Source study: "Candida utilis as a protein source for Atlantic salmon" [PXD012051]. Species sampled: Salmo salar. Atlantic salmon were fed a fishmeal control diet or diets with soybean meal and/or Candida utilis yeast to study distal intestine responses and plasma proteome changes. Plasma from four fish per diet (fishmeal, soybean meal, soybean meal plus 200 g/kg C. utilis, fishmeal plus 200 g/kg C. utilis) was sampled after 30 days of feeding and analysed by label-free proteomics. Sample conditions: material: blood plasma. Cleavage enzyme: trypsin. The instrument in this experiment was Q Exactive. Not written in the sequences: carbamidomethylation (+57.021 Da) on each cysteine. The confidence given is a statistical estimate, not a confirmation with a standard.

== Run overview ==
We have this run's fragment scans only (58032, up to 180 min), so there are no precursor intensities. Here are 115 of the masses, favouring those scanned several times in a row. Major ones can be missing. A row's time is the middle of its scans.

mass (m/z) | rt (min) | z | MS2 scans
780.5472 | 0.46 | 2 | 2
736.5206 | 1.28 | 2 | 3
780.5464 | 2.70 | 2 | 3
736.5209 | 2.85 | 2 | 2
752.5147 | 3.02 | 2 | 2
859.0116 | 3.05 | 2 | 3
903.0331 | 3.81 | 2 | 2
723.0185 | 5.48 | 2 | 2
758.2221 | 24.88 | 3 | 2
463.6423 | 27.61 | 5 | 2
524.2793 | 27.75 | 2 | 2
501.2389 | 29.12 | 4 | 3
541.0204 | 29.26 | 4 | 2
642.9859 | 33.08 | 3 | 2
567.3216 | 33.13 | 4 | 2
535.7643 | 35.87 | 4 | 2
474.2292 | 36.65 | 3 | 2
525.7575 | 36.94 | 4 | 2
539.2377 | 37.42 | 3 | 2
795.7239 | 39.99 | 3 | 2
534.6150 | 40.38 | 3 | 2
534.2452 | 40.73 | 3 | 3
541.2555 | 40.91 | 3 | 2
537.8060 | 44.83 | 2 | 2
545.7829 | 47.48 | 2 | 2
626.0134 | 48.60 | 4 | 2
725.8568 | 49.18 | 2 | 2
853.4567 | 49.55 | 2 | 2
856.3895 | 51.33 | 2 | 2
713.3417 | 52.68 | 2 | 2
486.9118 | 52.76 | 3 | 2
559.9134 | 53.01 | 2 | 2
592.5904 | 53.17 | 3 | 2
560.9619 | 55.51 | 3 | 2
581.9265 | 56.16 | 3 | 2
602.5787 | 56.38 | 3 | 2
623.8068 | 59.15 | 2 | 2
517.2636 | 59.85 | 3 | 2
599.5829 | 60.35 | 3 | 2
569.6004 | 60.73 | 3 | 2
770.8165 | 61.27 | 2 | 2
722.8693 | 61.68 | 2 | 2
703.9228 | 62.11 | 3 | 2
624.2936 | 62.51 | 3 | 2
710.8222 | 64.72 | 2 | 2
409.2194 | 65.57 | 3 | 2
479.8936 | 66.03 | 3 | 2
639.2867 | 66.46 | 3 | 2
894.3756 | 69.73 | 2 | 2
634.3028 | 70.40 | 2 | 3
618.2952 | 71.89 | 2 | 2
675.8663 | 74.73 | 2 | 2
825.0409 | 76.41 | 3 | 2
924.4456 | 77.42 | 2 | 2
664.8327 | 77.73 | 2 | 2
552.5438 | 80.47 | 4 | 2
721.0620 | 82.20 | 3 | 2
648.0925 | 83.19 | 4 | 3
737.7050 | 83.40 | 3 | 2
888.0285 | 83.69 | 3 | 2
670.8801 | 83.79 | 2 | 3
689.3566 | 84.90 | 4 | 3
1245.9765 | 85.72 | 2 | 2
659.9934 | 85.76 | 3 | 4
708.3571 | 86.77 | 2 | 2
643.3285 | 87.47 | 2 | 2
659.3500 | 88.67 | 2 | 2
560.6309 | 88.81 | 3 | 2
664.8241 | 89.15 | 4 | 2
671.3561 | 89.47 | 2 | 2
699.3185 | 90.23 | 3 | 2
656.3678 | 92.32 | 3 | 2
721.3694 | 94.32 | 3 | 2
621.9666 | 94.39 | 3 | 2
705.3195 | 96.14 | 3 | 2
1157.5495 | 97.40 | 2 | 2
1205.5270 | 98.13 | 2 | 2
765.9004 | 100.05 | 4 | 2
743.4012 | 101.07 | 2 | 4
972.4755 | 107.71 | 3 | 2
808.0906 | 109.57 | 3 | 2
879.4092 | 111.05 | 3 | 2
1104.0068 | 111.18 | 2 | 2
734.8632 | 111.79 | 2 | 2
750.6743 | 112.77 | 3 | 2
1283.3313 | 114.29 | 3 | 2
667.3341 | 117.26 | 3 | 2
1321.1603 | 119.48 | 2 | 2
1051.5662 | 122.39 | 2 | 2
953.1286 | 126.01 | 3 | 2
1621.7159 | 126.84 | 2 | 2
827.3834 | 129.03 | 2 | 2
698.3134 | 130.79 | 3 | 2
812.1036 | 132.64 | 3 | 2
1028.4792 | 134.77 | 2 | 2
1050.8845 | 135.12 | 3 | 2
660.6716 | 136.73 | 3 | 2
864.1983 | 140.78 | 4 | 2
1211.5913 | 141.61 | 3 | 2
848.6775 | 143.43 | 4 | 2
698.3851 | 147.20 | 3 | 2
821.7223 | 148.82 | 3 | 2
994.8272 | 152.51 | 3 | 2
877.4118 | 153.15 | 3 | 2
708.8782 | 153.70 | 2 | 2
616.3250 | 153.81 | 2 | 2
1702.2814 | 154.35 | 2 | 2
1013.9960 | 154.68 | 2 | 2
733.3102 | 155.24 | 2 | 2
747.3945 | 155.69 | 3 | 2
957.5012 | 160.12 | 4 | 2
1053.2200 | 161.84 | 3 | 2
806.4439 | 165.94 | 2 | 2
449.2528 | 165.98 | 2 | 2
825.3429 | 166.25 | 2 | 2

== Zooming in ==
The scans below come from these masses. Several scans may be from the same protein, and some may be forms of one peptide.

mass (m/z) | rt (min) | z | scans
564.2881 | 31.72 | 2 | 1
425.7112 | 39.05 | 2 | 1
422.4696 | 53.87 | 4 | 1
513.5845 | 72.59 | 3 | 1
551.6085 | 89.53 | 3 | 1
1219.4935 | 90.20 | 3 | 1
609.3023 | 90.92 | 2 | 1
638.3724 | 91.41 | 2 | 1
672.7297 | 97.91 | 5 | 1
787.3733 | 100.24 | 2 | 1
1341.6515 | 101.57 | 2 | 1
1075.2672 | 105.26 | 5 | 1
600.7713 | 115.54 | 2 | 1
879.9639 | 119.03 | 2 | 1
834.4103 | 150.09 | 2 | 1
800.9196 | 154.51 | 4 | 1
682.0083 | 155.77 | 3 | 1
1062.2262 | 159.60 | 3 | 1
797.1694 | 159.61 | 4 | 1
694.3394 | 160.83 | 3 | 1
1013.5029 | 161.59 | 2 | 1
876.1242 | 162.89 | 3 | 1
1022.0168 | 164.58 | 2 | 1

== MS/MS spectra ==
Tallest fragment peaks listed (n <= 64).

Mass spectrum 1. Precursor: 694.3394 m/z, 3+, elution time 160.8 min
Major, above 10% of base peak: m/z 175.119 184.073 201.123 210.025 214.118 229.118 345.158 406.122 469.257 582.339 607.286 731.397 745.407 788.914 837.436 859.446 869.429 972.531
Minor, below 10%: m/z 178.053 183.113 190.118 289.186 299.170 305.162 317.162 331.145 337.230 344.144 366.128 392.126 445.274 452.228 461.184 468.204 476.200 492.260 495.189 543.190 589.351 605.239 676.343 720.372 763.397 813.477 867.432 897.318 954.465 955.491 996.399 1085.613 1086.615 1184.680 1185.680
Fragment annotation: a2 at 201.123, y14-64^2 at 837.436, y6 at 859.446, b2 at 229.118, y7 at 972.531, y14^2 at 869.429, y4 at 582.339, y3 at 469.257, y5 at 745.407, y1 at 175.119, b3 at 344.144, b9 at 996.399, b8 at 897.318, y9 13C at 1185.680, y3-17 at 452.228, y8 at 1085.613, y2-17 at 305.162, y7-17 at 955.491, y9 at 1184.680
Possible identities:
1. DLDPDTAM(ox)VLINYIFFR + a sodium ion in place of a proton (+21.982 Da) (site open) [0.85]
Source protein: Alpha-1-antitrypsin homolog (LOC106608112, A0A1S3SAE4)

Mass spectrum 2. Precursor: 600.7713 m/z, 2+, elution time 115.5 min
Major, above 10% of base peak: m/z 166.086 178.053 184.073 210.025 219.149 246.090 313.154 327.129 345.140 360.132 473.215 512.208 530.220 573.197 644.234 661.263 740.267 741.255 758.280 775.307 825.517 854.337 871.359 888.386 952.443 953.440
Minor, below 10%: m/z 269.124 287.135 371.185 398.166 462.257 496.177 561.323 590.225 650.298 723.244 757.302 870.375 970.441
Fragment annotation: y1 at 166.086, y2 at 313.154, internal NM at 246.090, b7-17 at 758.280, b6 at 661.263, internal NMN at 360.132, b8-17 at 871.359, internal NTE at 345.140, b5-18 at 512.208, b5 at 530.220, b7 at 775.307, b6-17 at 644.234, b8 at 888.386, internal NTE-18 at 327.129, internal NMNI at 473.215, b8-18 at 870.375, b3 at 287.135, b3-18 at 269.124, b7-18 at 757.302, b4-18 at 398.166
Possible identities:
1. ANTENMNIFF [0.99]
Source protein: Alpha-1-antitrypsin homolog (LOC106608112, A0A1S3SAE4)

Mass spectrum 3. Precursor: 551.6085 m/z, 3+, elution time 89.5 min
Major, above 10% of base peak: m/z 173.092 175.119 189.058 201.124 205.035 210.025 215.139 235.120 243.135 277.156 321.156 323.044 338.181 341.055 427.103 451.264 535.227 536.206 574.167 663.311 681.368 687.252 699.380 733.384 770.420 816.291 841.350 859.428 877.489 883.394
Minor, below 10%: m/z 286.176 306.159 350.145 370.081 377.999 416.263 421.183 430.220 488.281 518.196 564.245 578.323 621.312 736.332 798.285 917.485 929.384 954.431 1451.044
Fragment annotation: y5 at 699.380, y3 at 451.264, y1 at 175.119, b2 at 201.124, internal PHN(deam)AD at 536.206, y2 at 338.181, y2-17 at 321.156, y6 at 770.420, y5-18 at 681.368, b8 at 883.394, b7 at 736.332, internal PHN(deam) at 350.145, b9 at 954.431, internal PHN(deam)A at 421.183, y7 at 917.485
Possible identities:
1. LSPHN(deam)ADFAFTLYR [0.90]
Source protein: Alpha-1-antitrypsin homolog (LOC106608112, A0A1S3SAE4)

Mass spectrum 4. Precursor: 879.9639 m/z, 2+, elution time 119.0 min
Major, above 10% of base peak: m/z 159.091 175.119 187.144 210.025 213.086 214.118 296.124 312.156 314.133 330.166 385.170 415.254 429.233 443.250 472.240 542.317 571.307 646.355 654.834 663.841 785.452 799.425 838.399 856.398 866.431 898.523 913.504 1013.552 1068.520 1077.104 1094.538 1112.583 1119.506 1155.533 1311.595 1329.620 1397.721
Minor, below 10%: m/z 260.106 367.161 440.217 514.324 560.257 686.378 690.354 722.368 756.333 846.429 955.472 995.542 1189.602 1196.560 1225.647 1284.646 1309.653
Fragment annotation: b9 at 1013.552, internal PDT-18 at 296.124, b3 at 330.166, b8 at 898.523, b4 at 443.250, a4 at 415.254, a2 at 187.144, internal TDIV at 429.233, internal PDT at 314.133, b12^2 at 663.841, b3-18 at 312.156, internal KDLD at 472.240, b12-18^2 at 654.834, b5 at 542.317, internal PDTA at 385.170, b13 at 1397.721, a5 at 514.324, b13-18^2 at 690.354, b9-18 at 995.542, b11 at 1225.647, b12-17 at 1309.653
Possible identities:
1. ITDIVKDLDPDTAMVL [0.99]
Source protein: Alpha-1-antitrypsin homolog (LOC106608112, A0A1S3SAE4)

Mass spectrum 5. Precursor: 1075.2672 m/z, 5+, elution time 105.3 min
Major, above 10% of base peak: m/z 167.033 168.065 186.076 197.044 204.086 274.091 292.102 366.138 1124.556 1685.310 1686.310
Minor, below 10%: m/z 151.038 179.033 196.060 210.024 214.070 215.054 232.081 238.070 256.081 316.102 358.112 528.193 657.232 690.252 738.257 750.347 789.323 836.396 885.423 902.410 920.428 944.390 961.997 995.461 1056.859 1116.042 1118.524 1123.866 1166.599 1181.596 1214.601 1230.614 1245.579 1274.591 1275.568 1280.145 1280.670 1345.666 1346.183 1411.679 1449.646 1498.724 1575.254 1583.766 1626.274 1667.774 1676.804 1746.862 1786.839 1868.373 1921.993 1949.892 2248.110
Fragment annotation: nothing assigned
Possible identities: no confident match

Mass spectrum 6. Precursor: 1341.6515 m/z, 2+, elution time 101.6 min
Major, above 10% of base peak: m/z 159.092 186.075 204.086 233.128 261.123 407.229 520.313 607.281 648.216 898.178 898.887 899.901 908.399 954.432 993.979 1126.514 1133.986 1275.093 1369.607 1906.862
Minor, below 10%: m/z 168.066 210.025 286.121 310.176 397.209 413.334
Fragment annotation: y3 at 407.229, b9 at 1126.514, b11 at 1369.607, b15-17^2 at 908.399, y4 at 520.313, b5 at 607.281, y2 at 310.176
Possible identities:
1. TGRYELYQDQDNFTTVVMLPYK as its M+1 isotope [0.90]
Source protein: Alpha-1-antitrypsin homolog (LOC106608112, A0A1S3SAE4)

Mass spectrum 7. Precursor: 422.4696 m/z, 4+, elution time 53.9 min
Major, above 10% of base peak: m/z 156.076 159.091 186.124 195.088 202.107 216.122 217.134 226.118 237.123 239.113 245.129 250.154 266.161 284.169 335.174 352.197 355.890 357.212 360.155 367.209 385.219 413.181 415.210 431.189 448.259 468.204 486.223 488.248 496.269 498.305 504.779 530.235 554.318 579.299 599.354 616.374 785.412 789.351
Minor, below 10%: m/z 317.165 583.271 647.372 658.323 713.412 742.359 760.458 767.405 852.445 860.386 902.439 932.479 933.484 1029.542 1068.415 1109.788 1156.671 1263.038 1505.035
Fragment annotation: y3 at 385.219, y2 at 284.169, internal PFD at 360.155, imm W at 159.091, y2-18 at 266.161, y4 at 498.305, b4 at 530.235, internal DKPF at 488.248, internal PFDA at 431.189, y5 at 599.354, y3-18 at 367.209, b3 at 415.210, y7 at 785.412, internal LTH at 352.197, b5 at 658.323, y7-18 at 767.405, y9 at 1029.542, y8 at 932.479, b7 at 902.439
Possible identities:
1. (carb)-GKWDKPFDATLTHK [0.70]
Source protein: Alpha-1-antitrypsin homolog (LOC106608112, A0A1S3SAE4), if the peptide is right

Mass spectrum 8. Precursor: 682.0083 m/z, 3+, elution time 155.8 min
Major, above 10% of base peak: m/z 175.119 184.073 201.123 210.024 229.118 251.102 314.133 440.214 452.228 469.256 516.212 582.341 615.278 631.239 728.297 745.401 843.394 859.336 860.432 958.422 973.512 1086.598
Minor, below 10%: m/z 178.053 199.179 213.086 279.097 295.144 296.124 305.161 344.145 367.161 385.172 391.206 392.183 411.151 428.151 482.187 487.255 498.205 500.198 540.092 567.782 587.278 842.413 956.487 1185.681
Compared with scan 1, the neutral mass is about 36.99 Da lighter. The peaks in common include scan 1's b2, b3, y1, y3, y4 and y5.
Fragment annotation: y6 at 860.432, a2 at 201.123, y5 at 745.401, y7 at 973.512, b2 at 229.118, y4 at 582.341, y6-17 at 843.394, y8 at 1086.598, internal PDT at 314.133, y3-17 at 452.228, internal PDTAM at 516.212, y1 at 175.119, y3 at 469.256, internal PDTAMV at 615.278, b9 at 958.422, internal N(deam)Y-28 at 251.102, b3 at 344.145, internal PDT-18 at 296.124, internal PDTA at 385.172, internal DP at 213.086, y2-17 at 305.161, internal IN(deam)Y at 392.183, internal FF at 295.144, y7-17 at 956.487, y9 at 1185.681, y14-17^2 at 842.413, internal N(deam)Y at 279.097, y7^2 at 487.255
Possible identities:
1. DLDPDTAMVLIN(deam)YIFFR [0.99]
Source protein: Alpha-1-antitrypsin homolog (LOC106608112, A0A1S3SAE4)

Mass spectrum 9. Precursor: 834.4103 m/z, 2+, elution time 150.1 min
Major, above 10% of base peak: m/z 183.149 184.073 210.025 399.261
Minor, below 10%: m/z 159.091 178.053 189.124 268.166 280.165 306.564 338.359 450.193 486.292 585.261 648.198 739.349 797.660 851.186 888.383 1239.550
Fragment annotation: y4 at 399.261, b8 at 888.383, y5 at 486.292, y2 at 189.124
Possible identities:
1. ANTENMNIFFSPLGI [0.90]
Source protein: Alpha-1-antitrypsin homolog (LOC106608112, A0A1S3SAE4)

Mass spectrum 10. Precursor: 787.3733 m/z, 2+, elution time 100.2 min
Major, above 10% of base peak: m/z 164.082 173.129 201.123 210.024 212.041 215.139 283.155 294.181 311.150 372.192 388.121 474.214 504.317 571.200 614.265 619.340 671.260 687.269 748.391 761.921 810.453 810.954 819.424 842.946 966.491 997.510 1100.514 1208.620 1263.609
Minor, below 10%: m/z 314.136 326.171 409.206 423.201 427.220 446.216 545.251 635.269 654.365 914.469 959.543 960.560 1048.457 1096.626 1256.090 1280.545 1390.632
Fragment annotation: y2 at 294.181, b2 at 311.150, b1 at 164.082, a2 at 283.155, b5-18 at 614.265, b3 at 474.214, y10 at 1100.514, b9-18 at 1048.457, y3 at 409.206, b4 at 545.251, b11 at 1280.545, a3 at 446.216
Possible identities:
1. (+26)-HFYASEGFTVDFK [0.85]
Source protein: Alpha-1-antitrypsin homolog (LOC106608112, A0A1S3SAE4)

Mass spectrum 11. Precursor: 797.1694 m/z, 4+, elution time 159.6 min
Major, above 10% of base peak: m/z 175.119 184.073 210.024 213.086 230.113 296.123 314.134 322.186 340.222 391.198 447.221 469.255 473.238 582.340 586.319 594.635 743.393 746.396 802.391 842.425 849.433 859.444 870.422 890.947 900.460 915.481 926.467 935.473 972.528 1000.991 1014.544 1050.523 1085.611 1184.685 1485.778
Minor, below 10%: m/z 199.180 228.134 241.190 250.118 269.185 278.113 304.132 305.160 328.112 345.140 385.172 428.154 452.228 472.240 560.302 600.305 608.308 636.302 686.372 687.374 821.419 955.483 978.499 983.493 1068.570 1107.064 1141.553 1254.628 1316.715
Fragment annotation: y6 at 859.444, y7 at 972.528, y8 at 1085.611, b13^2 at 743.393, b17^2 at 935.473, y3 at 469.255, y4 at 582.340, b18^2 at 1000.991, b15^2 at 849.433, b16-18^2 at 890.947, b9 at 1014.544, b4 at 473.238, y9 at 1184.685, internal PDT-18 at 296.123, b5 at 586.319, y1 at 175.119, y2 at 322.186, b2-17 at 213.086, b2 at 230.113, internal INY at 391.198, b13 at 1485.778, b8 at 915.481, b7 at 802.391, b19^2 at 1050.523, b17-18^2 at 926.467, internal PDT at 314.134, y6-17 at 842.425, b3-17 at 328.112, y3-17 at 452.228, b16^3 at 600.305, b3 at 345.140, internal NY at 278.113, internal IN at 228.134, y2-17 at 305.160, internal PDTA at 385.172, b20^2 at 1107.064, internal KDLD at 472.240, internal TAM at 304.132, internal NY-28 at 250.118
Possible identities:
1. TQDKITDIVKDLDPDTAMVLINYIFFR as its M+1 isotope [0.99]
Source protein: Alpha-1-antitrypsin homolog (LOC106608112, A0A1S3SAE4)

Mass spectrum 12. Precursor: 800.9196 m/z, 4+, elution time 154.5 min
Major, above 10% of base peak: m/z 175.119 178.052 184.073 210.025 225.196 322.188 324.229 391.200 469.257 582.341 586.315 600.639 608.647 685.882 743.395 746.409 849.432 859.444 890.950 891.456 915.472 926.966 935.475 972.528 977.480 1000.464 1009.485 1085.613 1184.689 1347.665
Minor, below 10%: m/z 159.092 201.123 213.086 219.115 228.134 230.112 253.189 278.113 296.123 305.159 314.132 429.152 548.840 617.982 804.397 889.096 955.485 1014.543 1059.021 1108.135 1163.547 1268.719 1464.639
Against scan 1, this peptide measures about 1119.65 Da heavier. Shared peaks include that scan's y1, y3, y4, y6, y7, y8 and y9.
Fragment annotation: y6 at 859.444, y7 at 972.528, y8 at 1085.613, b13^2 at 743.395, b17^2 at 935.475, b16-17^2 at 891.456, b15^2 at 849.432, y3 at 469.257, internal INY at 391.200, b5 at 586.315, y4 at 582.341, y9 at 1184.689, b16-18^2 at 890.950, y1 at 175.119, b17-17^2 at 926.966, b12^2 at 685.882, b8 at 915.472, y2 at 322.188, b18-17^2 at 1000.464, b9 at 1014.543, b2 at 230.112, internal NY at 278.113, internal IN at 228.134, b2-17 at 213.086, internal PDT-18 at 296.123, internal PDT at 314.132, y2-17 at 305.159
Possible identities:
1. TQDKITDIVKDLDPDTAM(ox)VLINYIFFR [0.99]
Source protein: Alpha-1-antitrypsin homolog (LOC106608112, A0A1S3SAE4)

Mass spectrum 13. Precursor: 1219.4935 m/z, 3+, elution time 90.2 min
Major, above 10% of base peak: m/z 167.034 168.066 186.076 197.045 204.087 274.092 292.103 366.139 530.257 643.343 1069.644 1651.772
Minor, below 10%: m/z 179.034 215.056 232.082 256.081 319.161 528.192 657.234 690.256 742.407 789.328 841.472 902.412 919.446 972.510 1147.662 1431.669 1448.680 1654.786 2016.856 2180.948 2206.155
Fragment annotation: NeuAc-H2O oxonium at 274.092, HexNAc oxonium at 204.087, HexNAc-2H2O oxonium at 168.066, HexHexNAc oxonium at 366.139, NeuAc oxonium at 292.103, HexNAc-H2O oxonium at 186.076, y5 at 530.257, Y1 at 1651.772, y6 at 643.343, y7 at 742.407, Y0 at 1448.680, b9-17 at 902.412, b7-17 at 690.256, b8-17 at 789.328, Hex2HexNAc oxonium at 528.192, y8 at 841.472, HexHexNAcNeuAc oxonium at 657.234, b9 at 919.446, y3 at 319.161, y9 at 972.510
Possible identities:
1. GNSSMMVVLPNDGK plus an N-glycan near 2206 Da; its composition is open, taking the precursor as the M+2 isotope peak [0.90]
Source protein: Alpha-1-antitrypsin homolog (LOC106608112, A0A1S3SAE4)

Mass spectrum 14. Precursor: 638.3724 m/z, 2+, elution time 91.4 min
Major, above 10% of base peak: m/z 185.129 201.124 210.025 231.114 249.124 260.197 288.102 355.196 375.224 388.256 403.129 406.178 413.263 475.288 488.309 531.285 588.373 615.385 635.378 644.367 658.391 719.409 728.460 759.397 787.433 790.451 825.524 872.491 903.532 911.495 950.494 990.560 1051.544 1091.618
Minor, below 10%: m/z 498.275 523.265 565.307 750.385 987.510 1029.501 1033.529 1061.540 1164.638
Fragment annotation: y8 at 790.451, y7 at 719.409, y2-17 at 201.124, b2 at 185.129, y5 at 475.288, y11 at 1091.618, y9 at 903.532, y6 at 588.373, y4 at 388.256, y10 at 990.560, b4-18 at 355.196
Possible identities:
1. IATSLAMLSLGAK [0.99]
Source protein: Alpha-1-antitrypsin homolog (LOC106608112, A0A1S3SAE4)

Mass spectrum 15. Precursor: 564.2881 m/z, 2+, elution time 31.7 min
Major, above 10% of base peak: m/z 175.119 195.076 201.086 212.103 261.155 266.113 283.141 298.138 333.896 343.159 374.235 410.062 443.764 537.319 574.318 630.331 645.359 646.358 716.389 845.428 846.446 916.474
Fragment annotation: b2 at 212.103, y7 at 716.389, y9 at 916.474, y2 at 261.155, b3-17 at 266.113, b2-17 at 195.076, y5 at 574.318, y8 at 845.428, internal AE at 201.086, y6 at 645.359, b3 at 283.141, y3 at 374.235, internal AEAA at 343.159, internal PAE at 298.138
Possible identities:
1. NPAEAAAEINK [0.99]
Source protein: Alpha-1-antitrypsin homolog (LOC106608112, A0A1S3SAE4)

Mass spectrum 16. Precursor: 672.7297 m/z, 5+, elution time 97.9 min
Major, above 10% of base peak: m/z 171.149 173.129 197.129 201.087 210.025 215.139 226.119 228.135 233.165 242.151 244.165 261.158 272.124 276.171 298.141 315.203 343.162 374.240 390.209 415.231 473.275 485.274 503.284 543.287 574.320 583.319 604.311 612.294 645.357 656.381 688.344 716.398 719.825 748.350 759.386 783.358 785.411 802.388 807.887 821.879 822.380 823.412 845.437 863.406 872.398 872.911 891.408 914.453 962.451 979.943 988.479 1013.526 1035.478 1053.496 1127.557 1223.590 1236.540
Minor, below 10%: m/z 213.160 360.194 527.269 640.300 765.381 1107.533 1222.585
Relative to scan 15, the neutral mass is about 2232.05 Da heavier. Shared peaks include scan 15's y3, y5, y6, y7 and y8.
Fragment annotation: a2 at 233.165, b2 at 261.158, y5 at 574.320, y8 at 845.437, y7 at 716.398, y6 at 645.357, y10 at 1013.526, y4 at 503.284, b13^2 at 748.350, internal IN at 228.135, y3 at 374.240, b7-18 at 823.412, internal AE at 201.087, y14^2 at 759.386, b14^2 13C at 822.380, b15-18^2 at 863.406, internal FK at 276.171, b14^2 at 821.879, y11 at 1127.557, internal AEAA at 343.162, internal PAE at 298.141, internal AEA at 272.124, b8 at 988.479, b3 at 390.209, b15^2 at 872.398, y4-18 at 485.274, b12^2 at 719.825, b10 at 1222.585
Possible identities:
1. FLEDAKHFYASEGFTVDFKNPAEAAAEINK [0.99]
Source protein: Alpha-1-antitrypsin homolog (LOC106608112, A0A1S3SAE4)

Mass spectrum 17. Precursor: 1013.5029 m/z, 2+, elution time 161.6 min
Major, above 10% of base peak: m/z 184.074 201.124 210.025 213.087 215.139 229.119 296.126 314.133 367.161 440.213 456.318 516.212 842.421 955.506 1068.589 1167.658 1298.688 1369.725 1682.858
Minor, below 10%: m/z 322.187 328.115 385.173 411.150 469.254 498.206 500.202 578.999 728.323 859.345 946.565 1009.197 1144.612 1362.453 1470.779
Compared with scan 8, this peptide measures about 18.01 Da lighter. Shared peaks include that scan's b2 and y3. Moved by the same mass: that scan's y6 to 842.421, y7 to 955.506, y8 to 1068.589, y9 to 1167.658.
Fragment annotation: y8 at 1068.589, y10 at 1298.688, y9 at 1167.658, y7 at 955.506, a2 at 201.124, y6 at 842.421, internal PDT at 314.133, y11 at 1369.725, internal DP at 213.087, internal PDTAM at 516.212, b2 at 229.119, y14 at 1682.858, internal PDT-18 at 296.126, y12 at 1470.779, y3 at 469.254, internal DPD at 328.115, y2 at 322.187, internal PDTA at 385.173, b8 at 859.345
Possible identities:
1. DLDPDTAMVLIN(-nh3)YIFFR [0.70]
Source protein: Alpha-1-antitrypsin homolog (LOC106608112, A0A1S3SAE4), if the peptide is right

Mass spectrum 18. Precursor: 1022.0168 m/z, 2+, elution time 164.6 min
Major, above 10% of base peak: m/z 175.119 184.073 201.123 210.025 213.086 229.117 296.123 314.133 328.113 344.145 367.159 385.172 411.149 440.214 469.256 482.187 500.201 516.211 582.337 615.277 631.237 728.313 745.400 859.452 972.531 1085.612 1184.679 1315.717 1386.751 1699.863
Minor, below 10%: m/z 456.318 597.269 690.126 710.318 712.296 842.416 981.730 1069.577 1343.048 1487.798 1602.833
Compared with scan 8, the neutral mass is about 0.98 Da lighter. Recurring here: that scan's b2, b3, y1, y3, y4 and y5. Moved by the same mass: that scan's y6 to 859.452, y7 to 972.531, y8 to 1085.612, y9 to 1184.679.
Fragment annotation: y8 at 1085.612, y9 at 1184.679, y7 at 972.531, y10 at 1315.717, y6 at 859.452, internal PDT at 314.133, y11 at 1386.751, a2 at 201.123, internal DP at 213.086, y3 at 469.256, internal PDTAM at 516.211, internal PDTA at 385.172, internal PDT-18 at 296.123, y5 at 745.400, b2 at 229.117, y1 at 175.119, y14 at 1699.863, b7 at 728.313, y4 at 582.337, b3 at 344.145, internal DPD at 328.113, internal PDTAMV at 615.277, y12 at 1487.798, y13 at 1602.833, y6-17 at 842.416
Possible identities:
1. DLDPDTAMVLINYIFFR [0.99]
Source protein: Alpha-1-antitrypsin homolog (LOC106608112, A0A1S3SAE4)

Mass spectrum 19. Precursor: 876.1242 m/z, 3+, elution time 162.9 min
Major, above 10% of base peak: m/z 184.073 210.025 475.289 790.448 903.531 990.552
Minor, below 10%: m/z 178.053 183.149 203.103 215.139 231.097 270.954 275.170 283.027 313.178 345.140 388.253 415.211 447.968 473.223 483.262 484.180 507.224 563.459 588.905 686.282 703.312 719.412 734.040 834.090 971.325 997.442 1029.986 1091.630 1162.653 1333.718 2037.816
Relative to scan 14, the neutral mass is about 1350.62 Da heavier. Shared peaks include scan 14's y4, y5, y7, y8, y9, y10 and y11.
Fragment annotation: y8 at 790.448, y5 at 475.289, y10 at 990.552, y9 at 903.531, y7 at 719.412, y11 at 1091.630, y12 at 1162.653, y4 at 388.253, y3 at 275.170, b2 at 231.097, b6-17 at 686.282, b6 at 703.312, b8 at 997.442, b3 at 345.140, a2 at 203.103
Possible identities:
1. TENMNIFFSPLGIATSLAMLSLGAK [0.99]
Source protein: Alpha-1-antitrypsin homolog (LOC106608112, A0A1S3SAE4)

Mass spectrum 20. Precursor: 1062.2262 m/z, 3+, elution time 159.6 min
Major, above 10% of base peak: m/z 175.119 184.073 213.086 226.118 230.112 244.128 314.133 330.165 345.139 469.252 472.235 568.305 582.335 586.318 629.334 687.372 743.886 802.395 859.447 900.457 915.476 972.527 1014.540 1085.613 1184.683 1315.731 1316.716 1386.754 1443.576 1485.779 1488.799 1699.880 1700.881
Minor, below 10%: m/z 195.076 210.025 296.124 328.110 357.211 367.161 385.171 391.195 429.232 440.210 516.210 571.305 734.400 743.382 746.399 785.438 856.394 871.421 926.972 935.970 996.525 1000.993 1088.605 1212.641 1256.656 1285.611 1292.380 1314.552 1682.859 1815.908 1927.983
Relative to scan 12, the neutral mass is about 15.99 Da lighter. Shared peaks include that scan's b13^2, y1, y3, y4, y6, y7, y8 and y9.
Fragment annotation: y8 at 1085.613, y7 at 972.527, y14 13C at 1700.881, y6 at 859.447, y9 at 1184.683, y14 at 1699.880, y10 at 1315.731, b9 at 1014.540, b5 at 586.318, b2 at 230.112, b13 at 1485.779, y11 at 1386.754, internal PDT at 314.133, y4 at 582.335, y3 at 469.252, b3 at 345.139, y1 at 175.119, internal KDLD at 472.235, b11^2 at 629.334, b8 at 915.476, b7 at 802.395, b6 at 687.372, internal DK at 244.128, b2-17 at 213.086, internal ITD at 330.165, b5-18 at 568.305, internal PDTAM at 516.210, internal PDT-18 at 296.124, internal INY at 391.195, y14-17 at 1682.859, b18^2 at 1000.993, b9-18 at 996.525, internal PDTA at 385.171, b13^2 at 743.382, internal DKI at 357.211, y16 at 1927.983, b17-17^2 at 926.972, b3-17 at 328.110, b13-18^2 at 734.400, internal TDIV at 429.232
Possible identities:
1. TQDKITDIVKDLDPDTAMVLINYIFFR [0.99]
Source protein: Alpha-1-antitrypsin homolog (LOC106608112, A0A1S3SAE4)

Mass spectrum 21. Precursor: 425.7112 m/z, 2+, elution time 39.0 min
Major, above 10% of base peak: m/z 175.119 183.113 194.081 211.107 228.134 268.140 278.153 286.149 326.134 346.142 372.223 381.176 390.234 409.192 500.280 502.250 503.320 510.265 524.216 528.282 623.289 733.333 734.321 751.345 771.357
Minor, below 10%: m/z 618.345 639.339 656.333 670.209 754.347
Fragment annotation: y5 at 623.289, y6-17 at 734.321, y3 at 409.192, y2 at 278.153, b2-17 at 211.107, y4 at 524.216, internal VDM at 346.142, b2 at 228.134, y6 at 751.345, y6-18 at 733.333
Possible identities:
1. VQVDMMK [0.99]
Source protein: Alpha-1-antitrypsin homolog (LOC106608112, A0A1S3SAE4)
Another precursor seems to contribute: ERLEQDLGSVK (3+), giving b2 at 286.149, y4 at 390.234, y5 at 503.320, y6 at 618.345, b5 at 656.333, b6 at 771.357

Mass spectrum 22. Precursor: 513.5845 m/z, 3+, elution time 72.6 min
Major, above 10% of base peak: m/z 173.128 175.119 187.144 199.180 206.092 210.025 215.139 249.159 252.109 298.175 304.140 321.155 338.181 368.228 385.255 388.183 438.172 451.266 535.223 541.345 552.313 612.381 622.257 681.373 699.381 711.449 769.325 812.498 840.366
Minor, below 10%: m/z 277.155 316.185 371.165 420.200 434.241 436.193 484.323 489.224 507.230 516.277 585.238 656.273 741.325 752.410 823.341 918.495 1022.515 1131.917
Against scan 3, the neutral mass is about 114.07 Da lighter. The peaks in common include that scan's y1, y2, y3 and y5. Shifted by that mass: that scan's b7 to 622.257 (b6 here), b8 to 769.325 (b7 here), b9 to 840.366 (b8 here).
Fragment annotation: y4 at 552.313, y5 at 699.381, y3 at 451.266, internal HNAD at 438.172, y1 at 175.119, y2 at 338.181, y2-17 at 321.155, y5-18 at 681.373, b8 at 840.366, b7 at 769.325, b6 at 622.257, b3-18 at 304.140, internal PHNAD at 535.223, y6-18 at 752.410, b5 at 507.230, b8-17 at 823.341, b5-18 at 489.224, b4 at 436.193, y3-17 at 434.241, internal PHNA at 420.200
Possible identities:
1. SPHNADFAFTLYR [0.99]
Source protein: Alpha-1-antitrypsin homolog (LOC106608112, A0A1S3SAE4)

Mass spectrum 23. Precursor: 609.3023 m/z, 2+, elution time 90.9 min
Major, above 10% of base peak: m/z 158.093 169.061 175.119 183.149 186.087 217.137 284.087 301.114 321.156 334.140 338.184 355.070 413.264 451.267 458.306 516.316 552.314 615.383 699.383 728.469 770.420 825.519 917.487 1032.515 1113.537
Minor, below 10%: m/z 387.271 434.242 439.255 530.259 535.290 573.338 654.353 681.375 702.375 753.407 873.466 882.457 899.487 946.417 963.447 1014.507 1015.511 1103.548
Against scan 22, the neutral mass is about 321.14 Da lighter. The peaks in common include scan 22's y1, y2, y3, y4 and y5. Moved by the same mass: that scan's b5 to 186.087 (b2 here), b6 to 301.114 (b3 here).
Fragment annotation: y7 at 917.487, y6 at 770.420, b2 at 186.087, y5 at 699.383, y8 at 1032.515, a2 at 158.093, y1 at 175.119, y4 at 552.314, b2-17 at 169.061, b3 at 301.114, y2-17 at 321.156, b3-17 at 284.087, y3 at 451.267, y2 at 338.184, internal ADF at 334.140, y3-17 at 434.242, y9 at 1103.548, y5-18 at 681.375, y8-18 13C at 1015.511, y4-17 at 535.290, y8-18 at 1014.507, y7-18 at 899.487
Possible identities:
1. NADFAFTLYR [0.99]
Source protein: Alpha-1-antitrypsin homolog (LOC106608112, A0A1S3SAE4)

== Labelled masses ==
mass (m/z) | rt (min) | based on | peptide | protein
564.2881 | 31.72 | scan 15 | NPAEAAAEINK | Alpha-1-antitrypsin homolog (A0A1S3SAE4)
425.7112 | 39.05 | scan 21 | VQVDMMK | Alpha-1-antitrypsin homolog (A0A1S3SAE4)
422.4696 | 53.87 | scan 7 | (carb)-GKWDKPFDATLTHK (uncertain) | Alpha-1-antitrypsin homolog (A0A1S3SAE4), if the peptide is right
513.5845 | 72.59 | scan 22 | SPHNADFAFTLYR | Alpha-1-antitrypsin homolog (A0A1S3SAE4)
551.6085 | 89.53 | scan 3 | LSPHN(deam)ADFAFTLYR | Alpha-1-antitrypsin homolog (A0A1S3SAE4)
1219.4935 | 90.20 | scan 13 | GNSSMMVVLPNDGK with an N-glycan of about 2206 Da, composition not settled, taking the precursor as the M+2 isotope peak | Alpha-1-antitrypsin homolog (A0A1S3SAE4)
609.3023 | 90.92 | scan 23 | NADFAFTLYR | Alpha-1-antitrypsin homolog (A0A1S3SAE4)
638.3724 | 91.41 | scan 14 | IATSLAMLSLGAK | Alpha-1-antitrypsin homolog (A0A1S3SAE4)
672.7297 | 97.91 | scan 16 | FLEDAKHFYASEGFTVDFKNPAEAAAEINK | Alpha-1-antitrypsin homolog (A0A1S3SAE4)
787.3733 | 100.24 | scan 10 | (+26)-HFYASEGFTVDFK | Alpha-1-antitrypsin homolog (A0A1S3SAE4)
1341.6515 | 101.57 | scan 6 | TGRYELYQDQDNFTTVVMLPYK as its M+1 isotope | Alpha-1-antitrypsin homolog (A0A1S3SAE4)
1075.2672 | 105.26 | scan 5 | unknown | -
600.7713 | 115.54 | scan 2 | ANTENMNIFF | Alpha-1-antitrypsin homolog (A0A1S3SAE4)
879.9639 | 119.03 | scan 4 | ITDIVKDLDPDTAMVL | Alpha-1-antitrypsin homolog (A0A1S3SAE4)
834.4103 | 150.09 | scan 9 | ANTENMNIFFSPLGI | Alpha-1-antitrypsin homolog (A0A1S3SAE4)
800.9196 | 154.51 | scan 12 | TQDKITDIVKDLDPDTAM(ox)VLINYIFFR | Alpha-1-antitrypsin homolog (A0A1S3SAE4)
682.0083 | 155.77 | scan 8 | DLDPDTAMVLIN(deam)YIFFR | Alpha-1-antitrypsin homolog (A0A1S3SAE4)
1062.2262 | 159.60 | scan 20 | TQDKITDIVKDLDPDTAMVLINYIFFR | Alpha-1-antitrypsin homolog (A0A1S3SAE4)
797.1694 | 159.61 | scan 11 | TQDKITDIVKDLDPDTAMVLINYIFFR as its M+1 isotope | Alpha-1-antitrypsin homolog (A0A1S3SAE4)
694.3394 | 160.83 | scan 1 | DLDPDTAM(ox)VLINYIFFR plus a sodium ion in place of a proton (+21.982 Da), site not determined | Alpha-1-antitrypsin homolog (A0A1S3SAE4)
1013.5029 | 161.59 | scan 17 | DLDPDTAMVLIN(-nh3)YIFFR (uncertain) | Alpha-1-antitrypsin homolog (A0A1S3SAE4), if the peptide is right
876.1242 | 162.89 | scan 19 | TENMNIFFSPLGIATSLAMLSLGAK | Alpha-1-antitrypsin homolog (A0A1S3SAE4)
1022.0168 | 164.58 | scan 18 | DLDPDTAMVLINYIFFR | Alpha-1-antitrypsin homolog (A0A1S3SAE4)

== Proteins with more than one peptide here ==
- Scans 1, 2, 3, 4, 6, 8, 9, 10, 11, 12, 13, 14, 15, 16, 18, 19, 20, 21, 22 and 23: 16 peptides of Alpha-1-antitrypsin homolog (LOC106608112, A0A1S3SAE4). These scans cover residues 59-72, 77-103, 162-191, 197-223, 248-254 and 256-291 of its 426 residues. Scans 7 and 17 may belong here too.